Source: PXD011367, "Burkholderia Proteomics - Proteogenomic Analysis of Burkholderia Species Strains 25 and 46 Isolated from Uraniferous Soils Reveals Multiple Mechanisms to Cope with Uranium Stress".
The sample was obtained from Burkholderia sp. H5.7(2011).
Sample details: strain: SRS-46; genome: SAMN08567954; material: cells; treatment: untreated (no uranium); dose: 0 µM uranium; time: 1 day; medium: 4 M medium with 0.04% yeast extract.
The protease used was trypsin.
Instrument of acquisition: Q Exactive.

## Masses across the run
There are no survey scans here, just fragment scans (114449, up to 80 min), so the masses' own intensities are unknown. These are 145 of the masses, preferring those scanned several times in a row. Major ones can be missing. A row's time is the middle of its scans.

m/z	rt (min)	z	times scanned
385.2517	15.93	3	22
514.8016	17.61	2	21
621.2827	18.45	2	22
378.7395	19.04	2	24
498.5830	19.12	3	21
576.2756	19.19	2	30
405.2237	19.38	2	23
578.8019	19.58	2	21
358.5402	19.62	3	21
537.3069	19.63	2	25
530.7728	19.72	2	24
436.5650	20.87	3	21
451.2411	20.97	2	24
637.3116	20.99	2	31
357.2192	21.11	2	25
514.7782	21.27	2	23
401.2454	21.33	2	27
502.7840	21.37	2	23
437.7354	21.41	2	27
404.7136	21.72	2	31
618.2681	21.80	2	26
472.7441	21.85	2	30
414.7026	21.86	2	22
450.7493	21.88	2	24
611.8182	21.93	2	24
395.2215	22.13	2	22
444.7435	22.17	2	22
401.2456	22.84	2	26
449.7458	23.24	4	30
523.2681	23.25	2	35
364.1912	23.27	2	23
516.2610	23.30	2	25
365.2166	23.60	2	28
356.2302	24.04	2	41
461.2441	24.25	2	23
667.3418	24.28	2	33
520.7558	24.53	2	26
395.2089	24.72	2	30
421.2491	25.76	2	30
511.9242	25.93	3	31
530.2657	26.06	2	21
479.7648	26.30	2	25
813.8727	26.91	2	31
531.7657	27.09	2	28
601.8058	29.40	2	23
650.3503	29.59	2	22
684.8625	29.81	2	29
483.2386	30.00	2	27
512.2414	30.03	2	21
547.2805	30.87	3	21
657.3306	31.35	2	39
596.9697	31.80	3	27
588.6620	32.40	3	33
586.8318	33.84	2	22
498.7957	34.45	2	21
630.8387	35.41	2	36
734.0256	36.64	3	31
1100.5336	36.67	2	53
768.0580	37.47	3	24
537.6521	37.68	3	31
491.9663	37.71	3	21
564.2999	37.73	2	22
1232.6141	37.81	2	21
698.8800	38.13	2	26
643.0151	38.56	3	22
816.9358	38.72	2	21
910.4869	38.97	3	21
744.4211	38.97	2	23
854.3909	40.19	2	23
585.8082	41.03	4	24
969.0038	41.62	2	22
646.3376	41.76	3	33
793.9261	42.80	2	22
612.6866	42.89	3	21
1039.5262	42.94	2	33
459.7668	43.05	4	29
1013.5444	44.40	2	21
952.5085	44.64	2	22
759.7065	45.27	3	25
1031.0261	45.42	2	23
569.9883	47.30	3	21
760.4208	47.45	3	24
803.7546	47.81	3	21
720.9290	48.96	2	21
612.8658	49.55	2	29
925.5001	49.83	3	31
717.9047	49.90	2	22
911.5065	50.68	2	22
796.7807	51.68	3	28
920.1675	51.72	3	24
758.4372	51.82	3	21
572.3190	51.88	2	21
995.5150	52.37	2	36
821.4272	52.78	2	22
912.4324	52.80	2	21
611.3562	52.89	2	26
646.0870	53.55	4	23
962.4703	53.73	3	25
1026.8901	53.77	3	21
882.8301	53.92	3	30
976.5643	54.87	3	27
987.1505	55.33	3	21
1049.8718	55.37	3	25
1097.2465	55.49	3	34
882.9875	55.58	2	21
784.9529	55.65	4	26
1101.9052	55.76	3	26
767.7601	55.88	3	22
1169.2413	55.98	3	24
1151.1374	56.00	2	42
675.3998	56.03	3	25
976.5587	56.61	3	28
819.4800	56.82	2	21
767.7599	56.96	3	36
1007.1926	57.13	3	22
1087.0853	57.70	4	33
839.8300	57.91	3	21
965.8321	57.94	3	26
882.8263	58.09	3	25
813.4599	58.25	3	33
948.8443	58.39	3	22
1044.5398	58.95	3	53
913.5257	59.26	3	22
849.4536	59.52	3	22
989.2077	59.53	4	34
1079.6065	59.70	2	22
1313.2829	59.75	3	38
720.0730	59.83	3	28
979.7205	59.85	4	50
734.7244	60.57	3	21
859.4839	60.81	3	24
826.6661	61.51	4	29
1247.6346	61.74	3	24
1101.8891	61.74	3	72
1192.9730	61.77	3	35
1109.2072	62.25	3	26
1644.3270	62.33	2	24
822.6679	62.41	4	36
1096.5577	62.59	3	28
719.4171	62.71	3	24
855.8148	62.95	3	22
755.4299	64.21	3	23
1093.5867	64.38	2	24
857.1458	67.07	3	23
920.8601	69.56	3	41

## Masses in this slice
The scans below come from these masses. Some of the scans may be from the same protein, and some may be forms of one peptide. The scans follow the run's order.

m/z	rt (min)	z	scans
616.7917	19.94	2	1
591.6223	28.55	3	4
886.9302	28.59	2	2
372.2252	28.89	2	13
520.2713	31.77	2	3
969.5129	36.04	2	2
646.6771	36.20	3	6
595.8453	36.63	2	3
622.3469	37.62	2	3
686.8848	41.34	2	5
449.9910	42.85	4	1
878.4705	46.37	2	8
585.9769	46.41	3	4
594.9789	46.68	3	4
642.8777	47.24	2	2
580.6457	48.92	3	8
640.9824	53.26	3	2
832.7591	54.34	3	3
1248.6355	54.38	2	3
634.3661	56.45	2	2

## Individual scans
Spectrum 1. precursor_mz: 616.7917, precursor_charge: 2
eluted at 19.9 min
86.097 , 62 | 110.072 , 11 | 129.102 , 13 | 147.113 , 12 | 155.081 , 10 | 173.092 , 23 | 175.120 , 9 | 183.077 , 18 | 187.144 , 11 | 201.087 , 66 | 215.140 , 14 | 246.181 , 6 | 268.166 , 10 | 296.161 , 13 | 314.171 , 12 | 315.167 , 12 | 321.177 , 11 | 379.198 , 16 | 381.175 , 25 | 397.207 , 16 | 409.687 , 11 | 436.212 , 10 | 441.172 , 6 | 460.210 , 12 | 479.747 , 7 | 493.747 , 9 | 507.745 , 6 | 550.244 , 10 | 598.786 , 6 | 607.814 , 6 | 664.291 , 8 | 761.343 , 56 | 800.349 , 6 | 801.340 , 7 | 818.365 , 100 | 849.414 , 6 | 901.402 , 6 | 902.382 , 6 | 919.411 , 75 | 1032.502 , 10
Assignments: 147.113 (y1 +K), 321.177 (y3 +SS), 550.244 (y5 +ND), 664.291 (y6 +N), 761.343 (y7 +P), 381.175 (y7^2), 818.365 (y8 +G), 409.687 (y8^2), 919.411 (y9 +T), 460.210 (y9^2), 1032.502 (y10 +L), 201.087 (b2 +EA), 314.171 (b3 +L), 129.102 (y1-H2O), 800.349 (y8-H2O), 801.340 (y8-NH3), 901.402 (y9-H2O), 902.382 (y9-NH3), 507.745 (y10-H2O^2), 183.077 (b2-H2O), 296.161 (b3-H2O), 397.207 (b4-H2O), 173.092 (a2), 155.081 (internal GP), 187.144 (internal LT-CO), 215.140 (internal LT), 441.172 (internal PNND), 86.097 (imm(L/I))
Candidate: EALTGPNNDSSK
Match confidence: secure
Also possible: none in contention
From: NlpB/DapX lipoprotein domain protein (WJ33_36345, A0A103QVF7, Burkholderia ubonensis)

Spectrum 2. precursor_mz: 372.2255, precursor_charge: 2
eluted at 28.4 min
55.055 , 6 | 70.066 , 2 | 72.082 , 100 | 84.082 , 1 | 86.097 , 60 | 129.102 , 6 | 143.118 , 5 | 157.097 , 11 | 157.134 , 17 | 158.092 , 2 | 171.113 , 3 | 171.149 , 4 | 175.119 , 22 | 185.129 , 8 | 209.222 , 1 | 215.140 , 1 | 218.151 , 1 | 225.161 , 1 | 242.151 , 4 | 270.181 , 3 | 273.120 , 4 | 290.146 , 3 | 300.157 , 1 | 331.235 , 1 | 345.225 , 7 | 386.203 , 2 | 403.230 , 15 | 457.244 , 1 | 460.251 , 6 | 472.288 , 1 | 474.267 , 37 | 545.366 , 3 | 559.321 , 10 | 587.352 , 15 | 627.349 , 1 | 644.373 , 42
Assignments: 175.119 (y1 +R), 290.146 (y2 +D), 403.230 (y3 +L), 474.267 (y4 +A), 587.352 (y5 +L), 644.373 (y6 +G), 157.097 (b2 +VG), 270.181 (b3 +L), 158.092 (y1-NH3), 273.120 (y2-NH3), 386.203 (y3-NH3), 457.244 (y4-NH3), 627.349 (y6-NH3), 129.102 (a2), 143.118 (internal GL-CO), 157.134 (internal LA-CO), 171.113 (internal GL), 185.129 (internal LA), 242.151 (internal GLA), 300.157 (internal ALD), 72.082 (imm(V)), 86.097 (imm(L/I))
Candidate: VGLALDR
Match confidence: secure
Also possible: none in contention
From: NlpB/DapX lipoprotein domain protein (WJ33_36345, A0A103QVF7, Burkholderia ubonensis)

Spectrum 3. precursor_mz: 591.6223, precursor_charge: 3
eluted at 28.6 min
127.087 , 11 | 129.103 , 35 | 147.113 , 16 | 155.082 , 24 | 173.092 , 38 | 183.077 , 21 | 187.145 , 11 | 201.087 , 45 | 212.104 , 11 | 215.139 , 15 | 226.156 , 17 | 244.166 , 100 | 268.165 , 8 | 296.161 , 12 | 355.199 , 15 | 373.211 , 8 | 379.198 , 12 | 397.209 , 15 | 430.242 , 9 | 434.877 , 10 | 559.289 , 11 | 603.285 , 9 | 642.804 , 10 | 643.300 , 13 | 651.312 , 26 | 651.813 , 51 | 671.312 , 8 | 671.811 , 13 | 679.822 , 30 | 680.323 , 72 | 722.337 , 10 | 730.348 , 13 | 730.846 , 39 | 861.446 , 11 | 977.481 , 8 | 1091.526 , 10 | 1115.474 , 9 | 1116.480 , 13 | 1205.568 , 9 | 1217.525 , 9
Compared with scan 1, the neutral mass is about 540.28 Da heavier. Shared peaks include scan 1's b2 and y1. Moved by the same mass, divided by the ion's charge: scan 1's y3 to 861.446 (y7 here), y7^2 to 651.312 (y11^2 here), y8^2 to 679.822 (y12^2 here), y9^2 to 730.348 (y13^2 here).
Assignments: 147.113 (y1 +K), 244.166 (y2 +P), 373.211 (y3 +E), 559.289 (y4 +W), 861.446 (y7 +SSK), 651.312 (y11^2), 679.822 (y12^2 +G), 730.348 (y13^2 +T), 201.087 (b2 +EA), 129.103 (y1-H2O), 226.156 (y2-H2O), 355.199 (y3-H2O), 379.198 (y6-NH3^2), 642.804 (y11-NH3^2), 671.312 (y12-NH3^2), 183.077 (b2-H2O), 296.161 (b3-H2O), 397.209 (b4-H2O), 173.092 (a2), 127.087 (internal GP-CO), 155.082 (internal GP), 187.145 (internal LT-CO), 212.104 (internal PN), 215.139 (internal LT), 671.811 (y12-NH3^2 M+1)
Candidate: EALTGPNNDSSKWEPK
Match confidence: secure
Also possible: none in contention
From: NlpB/DapX lipoprotein domain protein (WJ33_36345, A0A103QVF7, Burkholderia ubonensis)

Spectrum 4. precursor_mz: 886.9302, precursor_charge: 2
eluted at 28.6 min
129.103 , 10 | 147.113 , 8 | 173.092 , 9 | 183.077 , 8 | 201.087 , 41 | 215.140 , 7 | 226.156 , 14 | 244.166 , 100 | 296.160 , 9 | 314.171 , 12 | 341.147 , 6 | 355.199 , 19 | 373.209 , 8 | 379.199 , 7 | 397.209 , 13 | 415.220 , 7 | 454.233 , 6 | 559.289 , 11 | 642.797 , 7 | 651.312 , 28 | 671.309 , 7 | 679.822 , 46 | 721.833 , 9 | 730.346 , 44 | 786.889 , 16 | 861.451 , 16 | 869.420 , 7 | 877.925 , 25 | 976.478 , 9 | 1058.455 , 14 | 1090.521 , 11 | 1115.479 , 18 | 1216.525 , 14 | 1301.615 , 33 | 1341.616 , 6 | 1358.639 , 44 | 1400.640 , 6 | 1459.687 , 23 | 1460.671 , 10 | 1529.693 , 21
The same neutral mass as scan 3, at another charge and at about the same time. Recurring here: scan 3's y1, y2, y3, y4, y7, y11^2, y12^2 and y13^2.
Assignments: 147.113 (y1 +K), 244.166 (y2 +P), 373.209 (y3 +E), 559.289 (y4 +W), 861.451 (y7 +SSK), 976.478 (y8 +D), 1090.521 (y9 +N), 1301.615 (y11 +PN), 651.312 (y11^2), 1358.639 (y12 +G), 679.822 (y12^2), 1459.687 (y13 +T), 730.346 (y13^2), 786.889 (y14^2 +L), 201.087 (b2 +EA), 314.171 (b3 +L), 415.220 (b4 +T), 1400.640 (b13), 1529.693 (b14 +E), 129.103 (y1-H2O), 226.156 (y2-H2O), 355.199 (y3-H2O), 642.797 (y11-NH3^2), 1341.616 (y12-NH3), 671.309 (y12-NH3^2), 721.833 (y13-NH3^2), 183.077 (b2-H2O), 296.160 (b3-H2O), 397.209 (b4-H2O), 454.233 (b5-H2O), 173.092 (a2), 877.925 (precursor-H2O^2), 215.140 (internal LT)
Candidate: EALTGPNNDSSKWEPK
Match confidence: secure
Also possible: none in contention
From: NlpB/DapX lipoprotein domain protein (WJ33_36345, A0A103QVF7, Burkholderia ubonensis)

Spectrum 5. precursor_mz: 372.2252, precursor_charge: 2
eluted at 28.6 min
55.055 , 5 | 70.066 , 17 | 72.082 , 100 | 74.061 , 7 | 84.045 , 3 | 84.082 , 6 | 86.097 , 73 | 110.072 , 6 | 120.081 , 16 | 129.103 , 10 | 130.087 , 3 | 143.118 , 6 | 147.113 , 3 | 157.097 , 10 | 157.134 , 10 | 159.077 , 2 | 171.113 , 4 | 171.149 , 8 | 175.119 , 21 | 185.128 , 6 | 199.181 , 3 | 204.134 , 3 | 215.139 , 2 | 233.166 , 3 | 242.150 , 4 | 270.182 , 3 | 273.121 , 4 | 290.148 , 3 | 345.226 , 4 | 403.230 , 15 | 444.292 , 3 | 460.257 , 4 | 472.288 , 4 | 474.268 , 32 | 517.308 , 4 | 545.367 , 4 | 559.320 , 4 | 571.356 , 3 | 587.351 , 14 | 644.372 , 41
The same precursor as scan 2 and at about the same time. Recurring here: scan 2's b2, b3, y1, y2, y3, y4, y5 and y6.
Assignments: 175.119 (y1 +R), 290.148 (y2 +D), 403.230 (y3 +L), 474.268 (y4 +A), 587.351 (y5 +L), 644.372 (y6 +G), 157.097 (b2 +VG), 270.182 (b3 +L), 273.121 (y2-NH3), 129.103 (a2), 143.118 (internal GL-CO), 157.134 (internal LA-CO), 171.113 (internal GL), 185.128 (internal LA), 242.150 (internal GLA), 72.082 (imm(V)), 86.097 (imm(L/I))
Candidate: VGLALDR
Match confidence: secure
Also possible: none in contention
From: NlpB/DapX lipoprotein domain protein (WJ33_36345, A0A103QVF7, Burkholderia ubonensis)

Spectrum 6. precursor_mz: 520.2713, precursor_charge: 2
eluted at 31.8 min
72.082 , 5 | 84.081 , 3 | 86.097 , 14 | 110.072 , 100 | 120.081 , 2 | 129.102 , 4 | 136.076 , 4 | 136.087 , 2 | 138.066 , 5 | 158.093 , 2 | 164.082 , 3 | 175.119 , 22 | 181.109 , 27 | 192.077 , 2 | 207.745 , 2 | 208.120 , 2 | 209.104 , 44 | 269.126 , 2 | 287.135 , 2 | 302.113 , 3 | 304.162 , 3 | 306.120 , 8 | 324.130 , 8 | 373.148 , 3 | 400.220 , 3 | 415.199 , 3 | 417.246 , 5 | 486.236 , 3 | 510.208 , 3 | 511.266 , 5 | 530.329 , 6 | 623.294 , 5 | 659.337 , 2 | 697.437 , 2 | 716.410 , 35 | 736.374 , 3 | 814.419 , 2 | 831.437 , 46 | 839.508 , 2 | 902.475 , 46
Assignments: 175.119 (y1 +R), 304.162 (y2 +E), 417.246 (y3 +I), 530.329 (y4 +L), 716.410 (y5 +W), 831.437 (y6 +D), 902.475 (y7 +A), 209.104 (b2 +HA), 324.130 (b3 +D), 510.208 (b4 +W), 623.294 (b5 +L), 736.374 (b6 +I), 158.093 (y1-NH3), 287.135 (y2-NH3), 400.220 (y3-NH3), 306.120 (b3-H2O), 181.109 (a2), 511.266 (precursor-H2O^2), 302.113 (internal DW), 373.148 (internal ADW), 415.199 (internal DWL), 486.236 (internal ADWL), 86.097 (imm(L/I)), 110.072 (imm(H))
Candidate: HADWLIER
Match confidence: probable
Also possible: none in contention
From: Bacterioferritin (VL15_23570, A0A0J5ZLG9, Burkholderia cepacia)

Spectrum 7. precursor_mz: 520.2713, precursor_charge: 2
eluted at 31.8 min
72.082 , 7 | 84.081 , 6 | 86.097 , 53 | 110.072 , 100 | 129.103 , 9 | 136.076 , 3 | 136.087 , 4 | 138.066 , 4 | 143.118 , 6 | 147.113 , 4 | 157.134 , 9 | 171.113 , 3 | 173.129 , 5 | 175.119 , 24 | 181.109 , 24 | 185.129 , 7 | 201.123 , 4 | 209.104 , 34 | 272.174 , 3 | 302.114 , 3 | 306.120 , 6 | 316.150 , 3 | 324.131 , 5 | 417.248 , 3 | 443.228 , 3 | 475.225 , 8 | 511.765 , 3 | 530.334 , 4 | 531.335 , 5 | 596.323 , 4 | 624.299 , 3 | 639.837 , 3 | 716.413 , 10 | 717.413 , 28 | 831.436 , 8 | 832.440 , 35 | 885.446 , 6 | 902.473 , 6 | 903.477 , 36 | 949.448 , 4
The same precursor as scan 6 and at about the same time. Shared peaks include that scan's b2, b3, y1, y3, y4, y5, y6 and y7.
Assignments: 175.119 (y1 +R), 417.248 (y3 +IE), 530.334 (y4 +L), 716.413 (y5 +W), 831.436 (y6 +D), 902.473 (y7 +A), 209.104 (b2 +HA), 324.131 (b3 +D), 885.446 (y7-NH3), 443.228 (y7-NH3^2), 306.120 (b3-H2O), 181.109 (a2), 511.765 (precursor-NH3^2), 302.114 (internal DW), 86.097 (imm(L/I)), 110.072 (imm(H))
Candidate: HADWLIER
Match confidence: probable
Also possible: none in contention
From: Bacterioferritin (VL15_23570, A0A0J5ZLG9, Burkholderia cepacia)

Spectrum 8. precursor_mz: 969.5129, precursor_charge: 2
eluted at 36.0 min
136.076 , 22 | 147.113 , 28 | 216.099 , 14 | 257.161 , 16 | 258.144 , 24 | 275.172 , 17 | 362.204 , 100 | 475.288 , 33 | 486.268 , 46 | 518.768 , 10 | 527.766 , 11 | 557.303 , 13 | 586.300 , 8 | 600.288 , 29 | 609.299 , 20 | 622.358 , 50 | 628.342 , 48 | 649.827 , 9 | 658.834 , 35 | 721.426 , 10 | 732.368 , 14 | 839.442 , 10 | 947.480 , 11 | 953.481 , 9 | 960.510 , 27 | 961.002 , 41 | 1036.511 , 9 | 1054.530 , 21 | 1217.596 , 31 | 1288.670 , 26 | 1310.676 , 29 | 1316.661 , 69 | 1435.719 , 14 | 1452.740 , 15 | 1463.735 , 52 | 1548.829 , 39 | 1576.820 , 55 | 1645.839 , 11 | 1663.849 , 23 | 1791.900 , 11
Assignments: 147.113 (y1 +K), 275.172 (y2 +Q), 362.204 (y3 +S), 475.288 (y4 +I), 622.358 (y5 +F), 721.426 (y6 +V), 1310.676 (y12), 1452.740 (y14 +AA), 486.268 (b4), 557.303 (b5 +A), 628.342 (b6 +A), 839.442 (b8 +PN), 953.481 (b10 +GG), 1054.530 (b11 +T), 527.766 (b11^2), 1217.596 (b12 +Y), 609.299 (b12^2), 1316.661 (b13 +V), 658.834 (b13^2), 1463.735 (b14 +F), 732.368 (b14^2), 1576.820 (b15 +I), 1663.849 (b16 +S), 1791.900 (b17 +Q), 257.161 (y2-H2O), 258.144 (y2-NH3), 1435.719 (y14-NH3), 1036.511 (b11-H2O), 518.768 (b11-H2O^2), 649.827 (b13-H2O^2), 1645.839 (b16-H2O), 1288.670 (a13), 1548.829 (a15), 960.510 (precursor-H2O^2), 961.002 (precursor-NH3^2), 216.099 (internal SQ), 136.076 (imm(Y))
Candidate: TRLDAAPNGGTYVFISQK
Match confidence: secure
Also possible: none in contention
From: a variant or close relative of NlpB/DapX lipoprotein domain protein (WJ33_36345, A0A103QVF7, Burkholderia ubonensis)

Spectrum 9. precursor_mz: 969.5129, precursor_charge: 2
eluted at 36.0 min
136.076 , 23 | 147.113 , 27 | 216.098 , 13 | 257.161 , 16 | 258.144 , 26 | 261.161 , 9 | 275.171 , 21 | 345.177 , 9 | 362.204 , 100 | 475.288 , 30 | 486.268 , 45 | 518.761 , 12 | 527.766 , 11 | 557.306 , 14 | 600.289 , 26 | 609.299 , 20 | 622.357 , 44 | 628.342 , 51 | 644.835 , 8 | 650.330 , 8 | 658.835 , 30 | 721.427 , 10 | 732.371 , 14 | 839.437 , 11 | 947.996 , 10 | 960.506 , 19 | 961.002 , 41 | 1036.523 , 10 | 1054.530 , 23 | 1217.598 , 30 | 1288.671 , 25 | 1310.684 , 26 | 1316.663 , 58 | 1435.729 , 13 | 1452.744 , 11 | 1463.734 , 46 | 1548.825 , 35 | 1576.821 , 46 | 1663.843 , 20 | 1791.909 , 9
The same precursor as scan 8 and at about the same time. Shared peaks include scan 8's y1, y2, y3, y4, y5, y6, y12 and y14.
Assignments: 147.113 (y1 +K), 275.171 (y2 +Q), 362.204 (y3 +S), 475.288 (y4 +I), 622.357 (y5 +F), 721.427 (y6 +V), 1310.684 (y12), 1452.744 (y14 +AA), 486.268 (b4), 557.306 (b5 +A), 628.342 (b6 +A), 839.437 (b8 +PN), 1054.530 (b11 +GGT), 527.766 (b11^2), 1217.598 (b12 +Y), 609.299 (b12^2), 1316.663 (b13 +V), 658.835 (b13^2), 1463.734 (b14 +F), 732.371 (b14^2), 1576.821 (b15 +I), 1663.843 (b16 +S), 1791.909 (b17 +Q), 257.161 (y2-H2O), 258.144 (y2-NH3), 345.177 (y3-NH3), 1435.729 (y14-NH3), 1036.523 (b11-H2O), 518.761 (b11-H2O^2), 600.289 (b12-H2O^2), 1288.671 (a13), 1548.825 (a15), 960.506 (precursor-H2O^2), 961.002 (precursor-NH3^2), 216.098 (internal SQ), 261.161 (internal FI), 136.076 (imm(Y))
Candidate: TRLDAAPNGGTYVFISQK
Match confidence: secure
Also possible: none in contention
From: a variant or close relative of NlpB/DapX lipoprotein domain protein (WJ33_36345, A0A103QVF7, Burkholderia ubonensis)

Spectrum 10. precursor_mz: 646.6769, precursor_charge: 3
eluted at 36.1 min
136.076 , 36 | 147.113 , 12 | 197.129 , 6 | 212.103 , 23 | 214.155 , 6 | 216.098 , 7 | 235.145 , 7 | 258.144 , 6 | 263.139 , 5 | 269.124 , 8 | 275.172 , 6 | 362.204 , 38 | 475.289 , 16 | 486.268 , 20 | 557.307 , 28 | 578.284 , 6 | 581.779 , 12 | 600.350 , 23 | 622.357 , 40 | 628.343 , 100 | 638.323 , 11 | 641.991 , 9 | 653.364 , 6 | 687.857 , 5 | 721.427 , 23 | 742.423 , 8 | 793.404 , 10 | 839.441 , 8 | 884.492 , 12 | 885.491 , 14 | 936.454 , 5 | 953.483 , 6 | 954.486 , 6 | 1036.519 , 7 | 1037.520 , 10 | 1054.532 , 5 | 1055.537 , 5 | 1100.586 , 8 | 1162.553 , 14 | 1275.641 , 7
The same neutral mass as scan 8, in a different charge state and at about the same time. Recurring here: scan 8's b10, b11, y1, y2, y3, y4, y5 and y6.
Assignments: 147.113 (y1 +K), 275.172 (y2 +Q), 362.204 (y3 +S), 475.289 (y4 +I), 622.357 (y5 +F), 721.427 (y6 +V), 884.492 (y7 +Y), 486.268 (b4), 557.307 (b5 +A), 628.343 (b6 +A), 839.441 (b8 +PN), 953.483 (b10 +GG), 1054.532 (b11 +T), 258.144 (y2-NH3), 936.454 (b10-NH3), 1036.519 (b11-H2O), 600.350 (a6), 212.103 (internal PN), 216.098 (internal SQ), 235.145 (internal YV-CO), 263.139 (internal YV), 269.124 (internal PNG), 136.076 (imm(Y)), 954.486 (b10 M+1), 1055.537 (b11 M+1)
Candidate: TRLDAAPNGGTYVFISQK
Match confidence: secure
Also possible: none in contention
From: a variant or close relative of NlpB/DapX lipoprotein domain protein (WJ33_36345, A0A103QVF7, Burkholderia ubonensis)

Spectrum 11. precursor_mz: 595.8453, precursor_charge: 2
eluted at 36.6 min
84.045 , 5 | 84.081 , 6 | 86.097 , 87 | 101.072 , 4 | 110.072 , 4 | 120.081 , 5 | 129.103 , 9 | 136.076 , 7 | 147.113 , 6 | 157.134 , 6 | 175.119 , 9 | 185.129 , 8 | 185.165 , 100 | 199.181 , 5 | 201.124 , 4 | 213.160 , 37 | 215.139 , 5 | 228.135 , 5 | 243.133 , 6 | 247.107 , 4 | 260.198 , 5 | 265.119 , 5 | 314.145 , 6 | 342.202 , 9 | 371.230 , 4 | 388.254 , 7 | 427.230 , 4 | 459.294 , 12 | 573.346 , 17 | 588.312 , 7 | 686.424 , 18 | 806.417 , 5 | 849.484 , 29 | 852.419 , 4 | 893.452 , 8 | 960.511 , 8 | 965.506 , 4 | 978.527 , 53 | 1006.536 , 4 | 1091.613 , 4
Assignments: 147.113 (y1 +K), 260.198 (y2 +L), 388.254 (y3 +Q), 459.294 (y4 +A), 686.424 (y6 +LN), 849.484 (y7 +Y), 978.527 (y8 +E), 1091.613 (y9 +I), 213.160 (b2 +VI), 342.202 (b3 +E), 129.103 (y1-H2O), 371.230 (y3-NH3), 960.511 (y8-H2O), 185.165 (a2), 215.139 (internal IE-CO), 228.135 (internal LN), 243.133 (internal IE), 314.145 (internal NAQ), 427.230 (internal LNAQ), 84.045 (imm(E-H2O)), 84.081 (imm(K-NH3)), 86.097 (imm(L/I)), 101.072 (imm(Q)), 136.076 (imm(Y))
Candidate: VIEYLNAQLK
Match confidence: secure
Also possible: none in contention
From: Bacterioferritin (VL15_23570, A0A0J5ZLG9, Burkholderia cepacia)

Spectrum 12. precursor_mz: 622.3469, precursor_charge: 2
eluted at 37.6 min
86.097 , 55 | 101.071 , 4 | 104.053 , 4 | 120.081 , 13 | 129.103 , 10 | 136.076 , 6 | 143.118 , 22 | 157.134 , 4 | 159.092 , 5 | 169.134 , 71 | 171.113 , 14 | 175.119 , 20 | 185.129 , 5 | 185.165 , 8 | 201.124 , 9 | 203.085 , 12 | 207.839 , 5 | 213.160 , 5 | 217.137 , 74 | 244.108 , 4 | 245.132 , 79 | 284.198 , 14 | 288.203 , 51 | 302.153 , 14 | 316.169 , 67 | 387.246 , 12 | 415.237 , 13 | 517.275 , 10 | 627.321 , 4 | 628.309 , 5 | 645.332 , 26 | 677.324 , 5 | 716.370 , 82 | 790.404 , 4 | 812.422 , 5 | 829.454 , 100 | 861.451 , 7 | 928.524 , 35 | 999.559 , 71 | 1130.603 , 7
Assignments: 175.119 (y1 +R), 288.203 (y2 +L), 517.275 (y4 +ND), 645.332 (y5 +Q), 716.370 (y6 +A), 829.454 (y7 +L), 928.524 (y8 +V), 999.559 (y9 +A), 1130.603 (y10 +M), 245.132 (b2 +LM), 316.169 (b3 +A), 415.237 (b4 +V), 627.321 (y5-H2O), 628.309 (y5-NH3), 812.422 (y7-NH3), 217.137 (a2), 143.118 (internal AV-CO), 157.134 (internal LA-CO), 171.113 (internal AV), 185.129 (internal LA), 185.165 (internal VL-CO), 203.085 (internal MA), 213.160 (internal VL), 284.198 (internal AVL), 302.153 (internal MAV), 86.097 (imm(L/I)), 101.071 (imm(Q)), 104.053 (imm(M))
Candidate: LMAVLAQNDLR
Match confidence: secure
Also possible: none in contention
From: NlpB/DapX lipoprotein domain protein (WJ33_36345, A0A103QVF7, Burkholderia ubonensis)

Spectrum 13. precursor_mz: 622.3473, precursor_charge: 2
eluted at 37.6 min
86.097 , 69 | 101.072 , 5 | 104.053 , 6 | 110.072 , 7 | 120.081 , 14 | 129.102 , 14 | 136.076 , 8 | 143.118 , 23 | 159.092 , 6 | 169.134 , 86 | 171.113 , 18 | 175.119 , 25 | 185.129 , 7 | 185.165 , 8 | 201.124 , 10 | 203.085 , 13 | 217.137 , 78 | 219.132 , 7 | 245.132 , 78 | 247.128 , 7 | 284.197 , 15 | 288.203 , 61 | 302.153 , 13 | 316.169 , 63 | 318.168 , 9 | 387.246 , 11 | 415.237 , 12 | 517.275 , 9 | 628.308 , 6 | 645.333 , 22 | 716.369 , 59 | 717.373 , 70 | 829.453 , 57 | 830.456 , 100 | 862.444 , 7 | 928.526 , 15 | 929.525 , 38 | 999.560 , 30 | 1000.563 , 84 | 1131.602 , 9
The same precursor as scan 12 and at about the same time. Recurring here: scan 12's y1, y2, y4, y5, y6, y7, y8 and y9.
Assignments: 175.119 (y1 +R), 288.203 (y2 +L), 517.275 (y4 +ND), 645.333 (y5 +Q), 716.369 (y6 +A), 829.453 (y7 +L), 928.526 (y8 +V), 999.560 (y9 +A), 245.132 (b2 +LM), 316.169 (b3 +A), 415.237 (b4 +V), 628.308 (y5-NH3), 217.137 (a2), 387.246 (a4), 143.118 (internal AV-CO), 171.113 (internal AV), 185.129 (internal LA), 203.085 (internal MA), 284.197 (internal AVL), 302.153 (internal MAV), 86.097 (imm(L/I)), 101.072 (imm(Q)), 104.053 (imm(M))
Candidate: LMAVLAQNDLR
Match confidence: secure
Also possible: none in contention
From: NlpB/DapX lipoprotein domain protein (WJ33_36345, A0A103QVF7, Burkholderia ubonensis)

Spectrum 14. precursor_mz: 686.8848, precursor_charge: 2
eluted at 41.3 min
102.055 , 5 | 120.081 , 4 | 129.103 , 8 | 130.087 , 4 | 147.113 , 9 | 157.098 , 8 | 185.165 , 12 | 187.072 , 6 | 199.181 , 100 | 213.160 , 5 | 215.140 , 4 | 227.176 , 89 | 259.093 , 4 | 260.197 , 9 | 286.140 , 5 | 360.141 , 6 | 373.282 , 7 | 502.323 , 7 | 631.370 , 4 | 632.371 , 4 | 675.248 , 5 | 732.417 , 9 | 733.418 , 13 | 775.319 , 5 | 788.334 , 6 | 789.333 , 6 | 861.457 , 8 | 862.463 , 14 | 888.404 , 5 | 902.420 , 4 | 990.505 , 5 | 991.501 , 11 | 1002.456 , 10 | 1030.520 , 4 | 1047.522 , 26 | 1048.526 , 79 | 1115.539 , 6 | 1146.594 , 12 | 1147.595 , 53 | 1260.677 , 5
Assignments: 147.113 (y1 +K), 260.197 (y2 +L), 373.282 (y3 +I), 502.323 (y4 +E), 631.370 (y5 +E), 732.417 (y6 +T), 861.457 (y7 +E), 990.505 (y8 +E), 1047.522 (y9 +G), 1146.594 (y10 +V), 227.176 (b2 +LL), 129.103 (y1-H2O), 130.087 (y1-NH3), 199.181 (a2), 157.098 (internal VG), 185.165 (internal LV-CO), 187.072 (internal GE), 213.160 (internal LV), 259.093 (internal EE), 286.140 (internal VGE), 360.141 (internal EET), 102.055 (imm(E))
Candidate: LLVGEETEEILK
Match confidence: secure
Also possible: none in contention
From: Bacterioferritin (VL15_23570, A0A0J5ZLG9, Burkholderia cepacia)

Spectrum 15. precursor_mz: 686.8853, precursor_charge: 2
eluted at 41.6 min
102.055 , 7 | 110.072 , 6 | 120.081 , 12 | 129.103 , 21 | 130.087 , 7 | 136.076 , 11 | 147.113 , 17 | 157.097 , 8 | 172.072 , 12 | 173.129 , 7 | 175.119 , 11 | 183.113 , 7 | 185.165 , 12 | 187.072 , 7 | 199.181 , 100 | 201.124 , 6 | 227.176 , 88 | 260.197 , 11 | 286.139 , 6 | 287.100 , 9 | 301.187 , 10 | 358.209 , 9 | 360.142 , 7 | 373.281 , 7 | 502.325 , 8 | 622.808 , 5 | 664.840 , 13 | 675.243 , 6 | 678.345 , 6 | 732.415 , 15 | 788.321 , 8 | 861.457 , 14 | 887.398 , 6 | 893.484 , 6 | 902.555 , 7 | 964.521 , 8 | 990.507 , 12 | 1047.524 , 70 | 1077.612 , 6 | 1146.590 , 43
The same precursor as scan 14 and at about the same time. The peaks in common include that scan's y2, y3, y4, y6, y7, y8, y9 and y10.
Assignments: 147.113 (y1 +K), 260.197 (y2 +L), 373.281 (y3 +I), 502.325 (y4 +E), 732.415 (y6 +TE), 861.457 (y7 +E), 990.507 (y8 +E), 1047.524 (y9 +G), 1146.590 (y10 +V), 227.176 (b2 +LL), 129.103 (y1-H2O), 130.087 (y1-NH3), 199.181 (a2), 157.097 (internal VG), 187.072 (internal GE), 286.139 (internal VGE), 360.142 (internal EET), 102.055 (imm(E))
Candidate: LLVGEETEEILK
Match confidence: secure
Also possible: none in contention
From: Bacterioferritin (VL15_23570, A0A0J5ZLG9, Burkholderia cepacia)

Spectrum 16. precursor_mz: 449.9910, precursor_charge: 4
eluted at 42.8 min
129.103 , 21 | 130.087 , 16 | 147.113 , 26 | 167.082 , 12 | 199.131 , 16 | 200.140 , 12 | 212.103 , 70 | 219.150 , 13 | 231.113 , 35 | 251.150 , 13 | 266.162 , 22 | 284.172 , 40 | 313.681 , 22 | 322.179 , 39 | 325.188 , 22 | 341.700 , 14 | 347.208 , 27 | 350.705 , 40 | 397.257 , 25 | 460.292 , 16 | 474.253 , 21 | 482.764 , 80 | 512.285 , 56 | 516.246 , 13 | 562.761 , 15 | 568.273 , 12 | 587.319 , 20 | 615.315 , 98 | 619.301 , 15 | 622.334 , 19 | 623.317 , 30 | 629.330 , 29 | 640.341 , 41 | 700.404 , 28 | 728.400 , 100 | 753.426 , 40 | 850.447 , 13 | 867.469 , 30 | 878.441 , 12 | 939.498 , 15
Assignments: 147.113 (y1 +K), 284.172 (y2 +H), 397.257 (y3 +L), 199.131 (y3^2), 512.285 (y4 +D), 640.341 (y5 +Q), 753.426 (y6 +L), 867.469 (y7 +N), 482.764 (y8^2 +P), 322.179 (y8^3), 130.087 (y1-NH3), 266.162 (y2-H2O), 622.334 (y5-H2O), 623.317 (y5-NH3), 850.447 (y7-NH3), 474.253 (y8-NH3^2), 129.103 (a1), 212.103 (internal PN), 251.150 (internal LH), 325.188 (internal LPN), 568.273 (internal PNLQD)
Candidate: [+57.0215]-VFMLDGLPNLQDLHK
Match confidence: uncertain
Also possible: VFMLD[+57.0215]GLPNLQDLHK - outside chance; VFM[+57.0215]LDGLPNLQDLHK - outside chance
These differ only in where the modification sits.
From: Bacterioferritin (VL15_23570, A0A0J5ZLG9, Burkholderia cepacia), if the peptide is right

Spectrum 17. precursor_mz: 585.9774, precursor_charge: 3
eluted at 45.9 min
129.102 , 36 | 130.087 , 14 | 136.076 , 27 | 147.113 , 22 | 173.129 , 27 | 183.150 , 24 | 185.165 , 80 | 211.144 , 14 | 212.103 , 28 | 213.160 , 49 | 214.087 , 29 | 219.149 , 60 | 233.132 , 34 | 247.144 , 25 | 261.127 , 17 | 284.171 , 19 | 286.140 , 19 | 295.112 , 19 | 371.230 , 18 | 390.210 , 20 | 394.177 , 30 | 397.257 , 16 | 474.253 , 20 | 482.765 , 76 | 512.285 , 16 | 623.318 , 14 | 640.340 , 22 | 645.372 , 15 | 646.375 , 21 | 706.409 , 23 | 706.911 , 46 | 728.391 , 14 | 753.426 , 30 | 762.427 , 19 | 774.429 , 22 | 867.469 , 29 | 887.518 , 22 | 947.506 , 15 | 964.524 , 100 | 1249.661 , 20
Assignments: 147.113 (y1 +K), 284.171 (y2 +H), 397.257 (y3 +L), 512.285 (y4 +D), 640.340 (y5 +Q), 753.426 (y6 +L), 867.469 (y7 +N), 964.524 (y8 +P), 482.765 (y8^2), 1249.661 (y11 +DGL), 247.144 (b2 +VF), 394.177 (b3 +M[+15.9949]), 129.102 (y1-H2O), 130.087 (y1-NH3), 623.318 (y5-NH3), 947.506 (y8-NH3), 474.253 (y8-NH3^2), 219.149 (a2), 183.150 (internal LP-CO), 211.144 (internal LP), 212.103 (internal PN), 233.132 (internal M[+15.9949]L-CO), 261.127 (internal M[+15.9949]L), 286.140 (internal LDG), 295.112 (internal FM[+15.9949])
Candidate: VFM[+15.9949]LDGLPNLQDLHK
Match confidence: secure
Also possible: none in contention
From: Bacterioferritin (VL15_23570, A0A0J5ZLG9, Burkholderia cepacia)

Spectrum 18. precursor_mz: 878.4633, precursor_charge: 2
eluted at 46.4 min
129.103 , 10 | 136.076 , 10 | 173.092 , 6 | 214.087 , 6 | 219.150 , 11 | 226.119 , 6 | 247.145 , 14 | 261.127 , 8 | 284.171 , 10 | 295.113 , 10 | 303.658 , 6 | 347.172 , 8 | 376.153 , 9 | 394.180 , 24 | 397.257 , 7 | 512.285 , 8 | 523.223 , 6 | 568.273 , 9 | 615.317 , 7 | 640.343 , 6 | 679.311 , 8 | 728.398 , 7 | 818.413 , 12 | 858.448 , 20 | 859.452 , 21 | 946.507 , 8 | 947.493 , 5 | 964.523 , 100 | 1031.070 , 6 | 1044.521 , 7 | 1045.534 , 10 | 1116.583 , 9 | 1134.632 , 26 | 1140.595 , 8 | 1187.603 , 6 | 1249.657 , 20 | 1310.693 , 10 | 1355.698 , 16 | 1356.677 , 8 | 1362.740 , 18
The same neutral mass as scan 17, at another charge and at about the same time. The peaks in common include scan 17's b2, b3, y2, y3, y4, y5, y8 and y11.
Assignments: 284.171 (y2 +HK), 397.257 (y3 +L), 512.285 (y4 +D), 640.343 (y5 +Q), 964.523 (y8 +PNL), 1134.632 (y10 +GL), 1249.657 (y11 +D), 1362.740 (y12 +L), 247.145 (b2 +VF), 394.180 (b3 +M[+15.9949]), 679.311 (b6 +LDG), 1116.583 (b10), 129.103 (y1-H2O), 946.507 (y8-H2O), 947.493 (y8-NH3), 615.317 (b6-CH4SO), 728.398 (b7-CH4SO), 219.150 (a2), 261.127 (internal M[+15.9949]L), 295.113 (internal FM[+15.9949]), 376.153 (internal M[+15.9949]LD), 523.223 (internal FM[+15.9949]LD), 568.273 (internal PNLQD)
Candidate: VFM[+15.9949]LDGLPNLQDLHK
Match confidence: secure
Also possible: none in contention
From: Bacterioferritin (VL15_23570, A0A0J5ZLG9, Burkholderia cepacia)

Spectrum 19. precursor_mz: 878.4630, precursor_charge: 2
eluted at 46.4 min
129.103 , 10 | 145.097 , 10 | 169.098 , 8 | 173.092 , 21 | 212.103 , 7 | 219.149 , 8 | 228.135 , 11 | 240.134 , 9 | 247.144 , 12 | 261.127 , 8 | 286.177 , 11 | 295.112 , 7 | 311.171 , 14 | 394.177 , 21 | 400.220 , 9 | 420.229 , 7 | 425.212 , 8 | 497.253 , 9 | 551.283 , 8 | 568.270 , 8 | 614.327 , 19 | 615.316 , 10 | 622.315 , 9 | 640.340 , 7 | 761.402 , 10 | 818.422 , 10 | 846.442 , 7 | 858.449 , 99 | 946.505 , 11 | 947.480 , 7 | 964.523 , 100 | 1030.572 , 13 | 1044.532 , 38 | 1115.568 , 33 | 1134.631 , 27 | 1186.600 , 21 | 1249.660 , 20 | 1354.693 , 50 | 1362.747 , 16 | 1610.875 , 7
The same precursor as scan 18 and at about the same time. Shared peaks include scan 18's b2, b3, y5, y8, y10, y11 and y12.
Assignments: 640.340 (y5), 964.523 (y8 +PNL), 1134.631 (y10 +GL), 1249.660 (y11 +D), 1362.747 (y12 +L), 247.144 (b2 +VF), 394.177 (b3 +M[+15.9949]), 129.103 (y1-H2O), 946.505 (y8-H2O), 947.480 (y8-NH3), 615.316 (b6-CH4SO), 219.149 (a2), 568.270 (internal PNLQD)
Candidate: VFM[+15.9949]LDGLPNLQDLHK
Match confidence: probable
Also possible: none in contention
From: Bacterioferritin (VL15_23570, A0A0J5ZLG9, Burkholderia cepacia)
Apparently also in the isolation window: TALNPAAAWPFPTGSRP [z=2] - 173.092 (b2), 286.177 (b3), 400.220 (b4), 614.327 (y6), 858.449 (y8), 1044.532 (y9), 1115.568 (y10), 1186.600 (y11), 1354.693 (y13)

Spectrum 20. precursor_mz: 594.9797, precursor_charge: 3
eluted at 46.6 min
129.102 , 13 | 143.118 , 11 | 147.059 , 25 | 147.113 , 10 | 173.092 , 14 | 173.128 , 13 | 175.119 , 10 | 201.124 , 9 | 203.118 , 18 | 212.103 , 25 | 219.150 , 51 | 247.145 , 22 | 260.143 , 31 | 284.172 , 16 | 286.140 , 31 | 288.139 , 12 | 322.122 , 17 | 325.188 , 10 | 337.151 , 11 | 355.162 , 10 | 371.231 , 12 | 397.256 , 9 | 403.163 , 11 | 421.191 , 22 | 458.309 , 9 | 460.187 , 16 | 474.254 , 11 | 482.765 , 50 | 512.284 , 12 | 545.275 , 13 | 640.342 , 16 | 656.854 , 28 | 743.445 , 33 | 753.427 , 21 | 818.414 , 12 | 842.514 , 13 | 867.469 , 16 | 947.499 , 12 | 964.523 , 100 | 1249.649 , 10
Compared with scan 18, the neutral mass is about 27.01 Da heavier. The peaks in common include that scan's y2, y3, y4, y5, y8 and y11. Moved by the same mass: scan 18's b3 to 421.191.
Assignments: 147.113 (y1 +K), 284.172 (y2 +H), 397.256 (y3 +L), 512.284 (y4 +D), 640.342 (y5 +Q), 753.427 (y6 +L), 867.469 (y7 +N), 964.523 (y8 +P), 482.765 (y8^2), 1249.649 (y11 +DGL), 421.191 (b3 +[+43.0058]-VFM), 129.102 (y1-H2O), 947.499 (y8-NH3), 474.254 (y8-NH3^2), 286.140 (internal LDG), 325.188 (internal LPN)
Candidate: [+43.0058]-VFMLDGLPNLQDLHK
Match confidence: favoured
Also possible: none in contention
From: Bacterioferritin (VL15_23570, A0A0J5ZLG9, Burkholderia cepacia), if the peptide is right

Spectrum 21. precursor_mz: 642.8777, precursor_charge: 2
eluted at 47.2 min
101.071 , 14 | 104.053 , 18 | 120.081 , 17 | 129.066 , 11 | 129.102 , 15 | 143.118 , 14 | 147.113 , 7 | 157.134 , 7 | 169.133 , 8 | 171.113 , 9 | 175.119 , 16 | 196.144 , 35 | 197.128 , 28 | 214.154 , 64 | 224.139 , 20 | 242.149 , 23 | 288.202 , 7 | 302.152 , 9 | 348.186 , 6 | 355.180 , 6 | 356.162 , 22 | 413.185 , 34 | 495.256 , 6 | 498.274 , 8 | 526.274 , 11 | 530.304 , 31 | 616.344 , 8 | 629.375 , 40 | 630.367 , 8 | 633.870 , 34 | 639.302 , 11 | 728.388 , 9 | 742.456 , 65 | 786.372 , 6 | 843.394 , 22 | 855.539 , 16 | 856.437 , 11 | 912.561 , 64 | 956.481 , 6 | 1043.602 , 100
Assignments: 175.119 (y1 +R), 288.202 (y2 +L), 530.304 (y4 +NQ), 629.375 (y5 +V), 742.456 (y6 +L), 855.539 (y7 +L), 912.561 (y8 +G), 1043.602 (y9 +M), 242.149 (b2 +QI), 224.139 (b2-H2O), 355.180 (b3-H2O), 356.162 (b3-NH3), 413.185 (b4-NH3), 526.274 (b5-NH3), 101.071 (a1), 214.154 (a2), 633.870 (precursor-H2O^2), 302.152 (internal IMG), 104.053 (imm(M))
Candidate: QIMGLLVNQLR
Match confidence: secure
Also possible: none in contention
From: NlpB/DapX lipoprotein domain protein (WJ33_36345, A0A103QVF7, Burkholderia ubonensis)
Apparently also in the isolation window: AVSKGDAVQLIGFGSFGSGK [z=3] - 147.113 (y1), 171.113 (b2), 348.186 (y4), 495.256 (y5), 728.388 (b8), 786.372 (y8), 843.394 (y9), 956.481 (y10)

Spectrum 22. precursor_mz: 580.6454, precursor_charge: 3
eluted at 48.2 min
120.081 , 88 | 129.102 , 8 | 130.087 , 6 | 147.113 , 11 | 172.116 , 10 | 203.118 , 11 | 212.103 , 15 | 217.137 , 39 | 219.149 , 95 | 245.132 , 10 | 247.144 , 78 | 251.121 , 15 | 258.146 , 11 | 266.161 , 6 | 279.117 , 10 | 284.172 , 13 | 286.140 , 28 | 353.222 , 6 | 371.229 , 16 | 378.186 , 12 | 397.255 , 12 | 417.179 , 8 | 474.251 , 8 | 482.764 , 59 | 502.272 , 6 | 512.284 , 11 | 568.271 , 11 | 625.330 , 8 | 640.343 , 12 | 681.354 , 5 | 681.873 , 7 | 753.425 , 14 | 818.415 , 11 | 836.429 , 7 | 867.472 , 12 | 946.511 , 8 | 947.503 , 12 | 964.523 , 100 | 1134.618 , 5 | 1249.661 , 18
Against scan 17, this peptide measures about 16.00 Da lighter. The peaks in common include scan 17's y3, y4, y5, y6, y7, y8, y8^2 and y11. Moved by the same mass: that scan's b3 to 378.186.
Assignments: 147.113 (y1 +K), 284.172 (y2 +H), 397.255 (y3 +L), 512.284 (y4 +D), 640.343 (y5 +Q), 753.425 (y6 +L), 867.472 (y7 +N), 964.523 (y8 +P), 482.764 (y8^2), 1134.618 (y10 +GL), 1249.661 (y11 +D), 625.330 (y11^2), 681.873 (y12^2 +L), 247.144 (b2 +VF), 378.186 (b3 +M), 129.102 (y1-H2O), 130.087 (y1-NH3), 266.161 (y2-H2O), 946.511 (y8-H2O), 947.503 (y8-NH3), 474.251 (y8-NH3^2), 219.149 (a2), 212.103 (internal PN), 217.137 (internal ML-CO), 245.132 (internal ML), 251.121 (internal FM-CO), 279.117 (internal FM), 286.140 (internal LDG), 417.179 (internal MLDG), 568.271 (internal PNLQD), 681.354 (internal PNLQDL), 120.081 (imm(F))
Candidate: VFMLDGLPNLQDLHK
Match confidence: secure
Also possible: none in contention
From: Bacterioferritin (VL15_23570, A0A0J5ZLG9, Burkholderia cepacia)

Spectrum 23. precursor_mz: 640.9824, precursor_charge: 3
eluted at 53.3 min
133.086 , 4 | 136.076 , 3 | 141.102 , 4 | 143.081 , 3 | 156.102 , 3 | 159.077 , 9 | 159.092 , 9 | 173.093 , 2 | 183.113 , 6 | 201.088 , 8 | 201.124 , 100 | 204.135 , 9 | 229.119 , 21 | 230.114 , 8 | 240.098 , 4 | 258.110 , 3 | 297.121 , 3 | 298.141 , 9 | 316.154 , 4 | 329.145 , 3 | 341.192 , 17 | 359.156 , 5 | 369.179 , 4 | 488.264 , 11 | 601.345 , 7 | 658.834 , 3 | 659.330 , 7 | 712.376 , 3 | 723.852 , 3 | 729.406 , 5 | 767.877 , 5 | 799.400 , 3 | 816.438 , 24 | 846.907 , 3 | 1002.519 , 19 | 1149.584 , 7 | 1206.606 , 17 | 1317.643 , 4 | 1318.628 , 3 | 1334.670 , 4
Assignments: 204.135 (y2 +GK), 341.192 (y3 +H), 488.264 (y4 +F), 601.345 (y5 +L), 729.406 (y6 +Q), 816.438 (y7 +S), 1002.519 (y8 +W), 1149.584 (y9 +F), 1206.606 (y10 +G), 1334.670 (y11 +Q), 767.877 (y13^2 +AE), 846.907 (y15^2 +SA), 229.119 (b2 +DL), 316.154 (b3 +S), 712.376 (y6-NH3), 1317.643 (y11-NH3), 658.834 (y11-H2O^2), 659.330 (y11-NH3^2), 723.852 (y12-NH3^2), 298.141 (b3-H2O), 369.179 (b4-H2O), 201.124 (a2), 143.081 (internal AA), 159.077 (internal SA), 173.093 (internal AE-CO), 201.088 (internal AE), 230.114 (internal SAA), 240.098 (internal EQ-H2O), 258.110 (internal EQ), 329.145 (internal AEQ), 359.156 (internal SAAE), 159.092 (imm(W))
Candidate: DLSAAEQGFWSQLFHGK
Match confidence: secure
Also possible: none in contention
From: NlpB/DapX lipoprotein domain protein (WJ33_36345, A0A103QVF7, Burkholderia ubonensis)

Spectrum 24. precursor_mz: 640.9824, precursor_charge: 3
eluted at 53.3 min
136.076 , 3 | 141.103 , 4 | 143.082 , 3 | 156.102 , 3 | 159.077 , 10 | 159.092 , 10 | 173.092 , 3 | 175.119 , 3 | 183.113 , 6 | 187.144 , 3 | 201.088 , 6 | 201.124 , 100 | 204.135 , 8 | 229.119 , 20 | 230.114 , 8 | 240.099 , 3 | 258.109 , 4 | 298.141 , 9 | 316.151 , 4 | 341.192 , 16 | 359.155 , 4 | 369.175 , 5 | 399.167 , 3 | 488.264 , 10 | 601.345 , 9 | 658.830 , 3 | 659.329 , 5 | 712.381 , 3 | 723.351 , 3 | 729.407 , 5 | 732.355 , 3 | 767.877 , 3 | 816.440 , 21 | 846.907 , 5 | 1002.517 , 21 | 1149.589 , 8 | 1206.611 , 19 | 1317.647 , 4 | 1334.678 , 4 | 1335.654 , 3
The same precursor as scan 23 and at about the same time. Recurring here: scan 23's y6, y7, y8, y9, y10, y11, y13^2 and y15^2.
Assignments: 204.135 (y2 +GK), 341.192 (y3 +H), 488.264 (y4 +F), 601.345 (y5 +L), 729.407 (y6 +Q), 816.440 (y7 +S), 1002.517 (y8 +W), 1149.589 (y9 +F), 1206.611 (y10 +G), 1334.678 (y11 +Q), 732.355 (y12^2 +E), 767.877 (y13^2 +A), 846.907 (y15^2 +SA), 229.119 (b2 +DL), 316.151 (b3 +S), 712.381 (y6-NH3), 1317.647 (y11-NH3), 658.830 (y11-H2O^2), 659.329 (y11-NH3^2), 723.351 (y12-H2O^2), 298.141 (b3-H2O), 369.175 (b4-H2O), 201.124 (a2), 143.082 (internal AA), 159.077 (internal SA), 173.092 (internal AE-CO), 201.088 (internal AE), 230.114 (internal SAA), 240.099 (internal EQ-H2O), 258.109 (internal EQ), 359.155 (internal SAAE), 159.092 (imm(W))
Candidate: DLSAAEQGFWSQLFHGK
Match confidence: secure
Also possible: none in contention
From: NlpB/DapX lipoprotein domain protein (WJ33_36345, A0A103QVF7, Burkholderia ubonensis)

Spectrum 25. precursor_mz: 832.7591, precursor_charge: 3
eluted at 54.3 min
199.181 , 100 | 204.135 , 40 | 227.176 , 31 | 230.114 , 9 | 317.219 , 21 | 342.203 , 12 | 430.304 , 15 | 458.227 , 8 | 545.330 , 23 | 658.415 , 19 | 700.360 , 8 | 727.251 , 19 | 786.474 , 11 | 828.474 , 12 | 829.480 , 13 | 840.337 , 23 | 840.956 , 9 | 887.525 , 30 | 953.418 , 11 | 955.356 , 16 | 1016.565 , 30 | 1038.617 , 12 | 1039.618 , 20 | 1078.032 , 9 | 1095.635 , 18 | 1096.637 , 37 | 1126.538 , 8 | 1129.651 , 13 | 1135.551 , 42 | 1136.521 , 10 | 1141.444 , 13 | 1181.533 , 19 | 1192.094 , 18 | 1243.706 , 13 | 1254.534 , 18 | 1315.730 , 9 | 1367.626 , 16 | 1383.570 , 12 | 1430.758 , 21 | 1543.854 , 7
Assignments: 204.135 (y2 +GK), 317.219 (y3 +I), 430.304 (y4 +L), 545.330 (y5 +D), 658.415 (y6 +I), 786.474 (y7 +Q), 887.525 (y8 +T), 1016.565 (y9 +E), 1129.651 (y10 +L), 1315.730 (y11 +W), 1430.758 (y12 +D), 1543.854 (y13 +I), 840.956 (y14^2 +H), 1078.032 (y18^2), 1135.551 (y19^2 +D), 1192.094 (y20^2 +L), 227.176 (b2 +IL), 342.203 (b3 +D), 953.418 (b8), 1181.533 (b10 +ID), 1367.626 (b11 +W), 1126.538 (y19-H2O^2), 199.181 (a2), 230.114 (internal TQ), 458.227 (internal TQID)
Candidate: ILDDTEEHIDWLETQIDLIGK
Match confidence: secure
Also possible: none in contention
From: Bacterioferritin (VL15_23570, A0A0J5ZLG9, Burkholderia cepacia)

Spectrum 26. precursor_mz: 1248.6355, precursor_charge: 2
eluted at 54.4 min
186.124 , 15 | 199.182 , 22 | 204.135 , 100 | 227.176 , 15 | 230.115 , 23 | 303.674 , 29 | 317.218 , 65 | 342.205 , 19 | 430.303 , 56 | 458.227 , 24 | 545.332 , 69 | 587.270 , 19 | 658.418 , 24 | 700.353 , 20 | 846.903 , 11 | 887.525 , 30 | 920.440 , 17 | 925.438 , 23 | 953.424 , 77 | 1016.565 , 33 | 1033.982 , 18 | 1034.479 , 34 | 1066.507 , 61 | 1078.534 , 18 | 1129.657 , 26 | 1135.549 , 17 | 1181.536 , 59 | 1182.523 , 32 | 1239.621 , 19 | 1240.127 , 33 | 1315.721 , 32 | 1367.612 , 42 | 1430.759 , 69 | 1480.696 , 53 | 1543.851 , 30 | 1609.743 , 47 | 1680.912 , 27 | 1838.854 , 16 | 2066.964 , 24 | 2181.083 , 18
Same neutral mass as scan 25, at another charge and at about the same time. The peaks in common include scan 25's y6, y8, y9, y10, y11, y12, y13 and y19^2.
Assignments: 204.135 (y2 +GK), 317.218 (y3 +I), 430.303 (y4 +L), 545.332 (y5 +D), 658.418 (y6 +I), 887.525 (y8 +TQ), 1016.565 (y9 +E), 1129.657 (y10 +L), 1315.721 (y11 +W), 1430.759 (y12 +D), 1543.851 (y13 +I), 1680.912 (y14 +H), 1135.549 (y19^2), 227.176 (b2 +IL), 342.205 (b3 +D), 953.424 (b8), 1066.507 (b9 +I), 1181.536 (b10 +D), 1367.612 (b11 +W), 1480.696 (b12 +L), 1609.743 (b13 +E), 1838.854 (b15 +TQ), 2066.964 (b17 +ID), 1033.982 (b17^2), 186.124 (y2-H2O), 846.903 (b14-H2O^2), 199.182 (a2), 1239.621 (precursor-H2O^2), 1240.127 (precursor-NH3^2), 230.115 (internal TQ), 458.227 (internal TQID), 1034.479 (b17^2 M+1)
Candidate: ILDDTEEHIDWLETQIDLIGK
Match confidence: secure
Also possible: none in contention
From: Bacterioferritin (VL15_23570, A0A0J5ZLG9, Burkholderia cepacia)

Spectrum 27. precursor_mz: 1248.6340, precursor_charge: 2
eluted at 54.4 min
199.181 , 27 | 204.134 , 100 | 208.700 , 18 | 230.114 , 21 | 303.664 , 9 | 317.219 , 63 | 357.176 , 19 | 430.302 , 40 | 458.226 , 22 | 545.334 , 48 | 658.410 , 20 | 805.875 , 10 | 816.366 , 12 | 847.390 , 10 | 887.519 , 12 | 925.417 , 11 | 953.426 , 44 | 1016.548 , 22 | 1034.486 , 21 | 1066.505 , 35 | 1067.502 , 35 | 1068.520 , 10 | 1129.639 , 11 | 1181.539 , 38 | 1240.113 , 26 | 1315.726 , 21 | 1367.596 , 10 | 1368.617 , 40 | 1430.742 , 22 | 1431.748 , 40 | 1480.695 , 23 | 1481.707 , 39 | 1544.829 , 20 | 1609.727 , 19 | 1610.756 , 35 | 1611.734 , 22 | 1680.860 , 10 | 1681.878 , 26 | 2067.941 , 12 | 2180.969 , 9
The same neutral mass as scan 25, at another charge and at about the same time. Recurring here: scan 25's y4, y5, y6, y8, y9, y10, y11 and y12.
Assignments: 204.134 (y2 +GK), 317.219 (y3 +I), 430.302 (y4 +L), 545.334 (y5 +D), 658.410 (y6 +I), 887.519 (y8 +TQ), 1016.548 (y9 +E), 1129.639 (y10 +L), 1315.726 (y11 +W), 1430.742 (y12 +D), 816.366 (b7), 953.426 (b8 +H), 1066.505 (b9 +I), 1181.539 (b10 +D), 1367.596 (b11 +W), 1480.695 (b12 +L), 1609.727 (b13 +E), 199.181 (a2), 1240.113 (precursor-NH3^2), 230.114 (internal TQ), 357.176 (internal QID), 458.226 (internal TQID), 1067.502 (b9 M+1), 1481.707 (b12 M+1)
Candidate: ILDDTEEHIDWLETQIDLIGK
Match confidence: secure
Also possible: none in contention
From: Bacterioferritin (VL15_23570, A0A0J5ZLG9, Burkholderia cepacia)

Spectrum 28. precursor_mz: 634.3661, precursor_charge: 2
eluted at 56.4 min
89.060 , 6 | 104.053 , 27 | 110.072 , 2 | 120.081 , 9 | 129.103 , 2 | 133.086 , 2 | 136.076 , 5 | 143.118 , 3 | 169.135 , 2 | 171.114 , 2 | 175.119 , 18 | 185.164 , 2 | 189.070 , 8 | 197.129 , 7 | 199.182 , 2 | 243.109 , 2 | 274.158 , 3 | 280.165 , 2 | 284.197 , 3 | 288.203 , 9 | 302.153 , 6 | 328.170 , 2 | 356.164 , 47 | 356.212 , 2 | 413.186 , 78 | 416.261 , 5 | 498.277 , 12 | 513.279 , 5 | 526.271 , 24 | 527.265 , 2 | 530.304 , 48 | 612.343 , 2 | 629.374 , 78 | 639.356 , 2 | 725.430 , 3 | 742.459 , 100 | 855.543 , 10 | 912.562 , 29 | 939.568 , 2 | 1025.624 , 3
Relative to scan 21, this peptide measures about 17.02 Da lighter. Recurring here: that scan's y1, y2, y4, y5, y6, y7 and y8.
Assignments: 175.119 (y1 +R), 288.203 (y2 +L), 416.261 (y3 +Q), 530.304 (y4 +N), 629.374 (y5 +V), 742.459 (y6 +L), 855.543 (y7 +L), 912.562 (y8 +G), 356.164 (b3 +[-17.0265]-QIM), 413.186 (b4 +G), 526.271 (b5 +L), 639.356 (b6 +L), 513.279 (y4-NH3), 612.343 (y5-NH3), 725.430 (y6-NH3), 197.129 (a2), 328.170 (a3), 498.277 (a5), 143.118 (internal GL-CO), 171.114 (internal GL), 189.070 (internal MG), 243.109 (internal NQ), 284.197 (internal GLL), 302.153 (internal IMG), 104.053 (imm(M))
Candidate: [-17.0265]-QIMGLLVNQLR
Match confidence: secure
Also possible: none in contention
From: NlpB/DapX lipoprotein domain protein (WJ33_36345, A0A103QVF7, Burkholderia ubonensis)

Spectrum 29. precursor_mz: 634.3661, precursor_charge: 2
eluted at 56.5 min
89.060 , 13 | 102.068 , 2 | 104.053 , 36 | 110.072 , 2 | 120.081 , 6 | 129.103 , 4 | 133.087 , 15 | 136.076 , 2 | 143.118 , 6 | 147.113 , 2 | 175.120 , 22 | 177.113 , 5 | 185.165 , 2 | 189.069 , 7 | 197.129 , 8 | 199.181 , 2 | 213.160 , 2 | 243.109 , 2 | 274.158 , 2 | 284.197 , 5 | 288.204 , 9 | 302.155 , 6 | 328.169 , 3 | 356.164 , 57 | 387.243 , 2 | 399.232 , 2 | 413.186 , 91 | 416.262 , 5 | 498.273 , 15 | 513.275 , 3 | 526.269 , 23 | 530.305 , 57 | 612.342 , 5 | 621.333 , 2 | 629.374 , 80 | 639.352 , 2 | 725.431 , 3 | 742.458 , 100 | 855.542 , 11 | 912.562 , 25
The same precursor as scan 28 and at about the same time. The peaks in common include that scan's y1, y2, y3, y4, y5, y6, y7 and y8.
Assignments: 175.120 (y1 +R), 288.204 (y2 +L), 416.262 (y3 +Q), 530.305 (y4 +N), 629.374 (y5 +V), 742.458 (y6 +L), 855.542 (y7 +L), 912.562 (y8 +G), 356.164 (b3 +[-17.0265]-QIM), 413.186 (b4 +G), 526.269 (b5 +L), 639.352 (b6 +L), 399.232 (y3-NH3), 513.275 (y4-NH3), 612.342 (y5-NH3), 725.431 (y6-NH3), 197.129 (a2), 328.169 (a3), 498.273 (a5), 185.165 (internal LV-CO), 189.069 (internal MG), 213.160 (internal LV), 243.109 (internal NQ), 284.197 (internal GLL), 302.155 (internal IMG), 104.053 (imm(M))
Candidate: [-17.0265]-QIMGLLVNQLR
Match confidence: secure
Also possible: none in contention
From: NlpB/DapX lipoprotein domain protein (WJ33_36345, A0A103QVF7, Burkholderia ubonensis)

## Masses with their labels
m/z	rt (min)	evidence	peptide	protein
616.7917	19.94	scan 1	EALTGPNNDSSK	NlpB/DapX lipoprotein domain protein (A0A103QVF7)
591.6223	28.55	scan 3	EALTGPNNDSSKWEPK	NlpB/DapX lipoprotein domain protein (A0A103QVF7)
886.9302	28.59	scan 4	EALTGPNNDSSKWEPK	NlpB/DapX lipoprotein domain protein (A0A103QVF7)
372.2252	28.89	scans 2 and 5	VGLALDR	NlpB/DapX lipoprotein domain protein (A0A103QVF7)
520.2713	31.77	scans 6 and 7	HADWLIER	Bacterioferritin (A0A0J5ZLG9)
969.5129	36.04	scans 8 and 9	TRLDAAPNGGTYVFISQK	a variant or close relative of NlpB/DapX lipoprotein domain protein (A0A103QVF7)
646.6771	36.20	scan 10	TRLDAAPNGGTYVFISQK	a variant or close relative of NlpB/DapX lipoprotein domain protein (A0A103QVF7)
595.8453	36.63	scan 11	VIEYLNAQLK	Bacterioferritin (A0A0J5ZLG9)
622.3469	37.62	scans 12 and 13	LMAVLAQNDLR	NlpB/DapX lipoprotein domain protein (A0A103QVF7)
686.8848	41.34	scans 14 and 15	LLVGEETEEILK	Bacterioferritin (A0A0J5ZLG9)
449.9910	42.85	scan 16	[+57.0215]-VFMLDGLPNLQDLHK (uncertain)	Bacterioferritin (A0A0J5ZLG9), if the peptide is right
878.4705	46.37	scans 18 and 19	VFM[+15.9949]LDGLPNLQDLHK	Bacterioferritin (A0A0J5ZLG9)
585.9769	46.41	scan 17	VFM[+15.9949]LDGLPNLQDLHK	Bacterioferritin (A0A0J5ZLG9)
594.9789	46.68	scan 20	[+43.0058]-VFMLDGLPNLQDLHK (uncertain)	Bacterioferritin (A0A0J5ZLG9), if the peptide is right
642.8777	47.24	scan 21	QIMGLLVNQLR	NlpB/DapX lipoprotein domain protein (A0A103QVF7)
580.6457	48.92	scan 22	VFMLDGLPNLQDLHK	Bacterioferritin (A0A0J5ZLG9)
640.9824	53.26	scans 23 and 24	DLSAAEQGFWSQLFHGK	NlpB/DapX lipoprotein domain protein (A0A103QVF7)
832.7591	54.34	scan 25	ILDDTEEHIDWLETQIDLIGK	Bacterioferritin (A0A0J5ZLG9)
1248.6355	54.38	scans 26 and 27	ILDDTEEHIDWLETQIDLIGK	Bacterioferritin (A0A0J5ZLG9)
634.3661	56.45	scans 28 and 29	[-17.0265]-QIMGLLVNQLR	NlpB/DapX lipoprotein domain protein (A0A103QVF7)

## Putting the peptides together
- Scans 1, 2, 3, 4, 5, 8, 9, 10, 12, 13, 21, 23, 24, 28 and 29: 7 peptides of NlpB/DapX lipoprotein domain protein (WJ33_36345, A0A103QVF7, Burkholderia ubonensis) or of its close relatives.
- Scans 6, 7, 11, 14, 15, 17, 18, 19, 22, 25, 26 and 27: 5 peptides of Bacterioferritin (VL15_23570, A0A0J5ZLG9, Burkholderia cepacia). These scans cover residues 7-16, 54-88 and 123-143 of its 158 residues. Scans 16 and 20 may belong here too.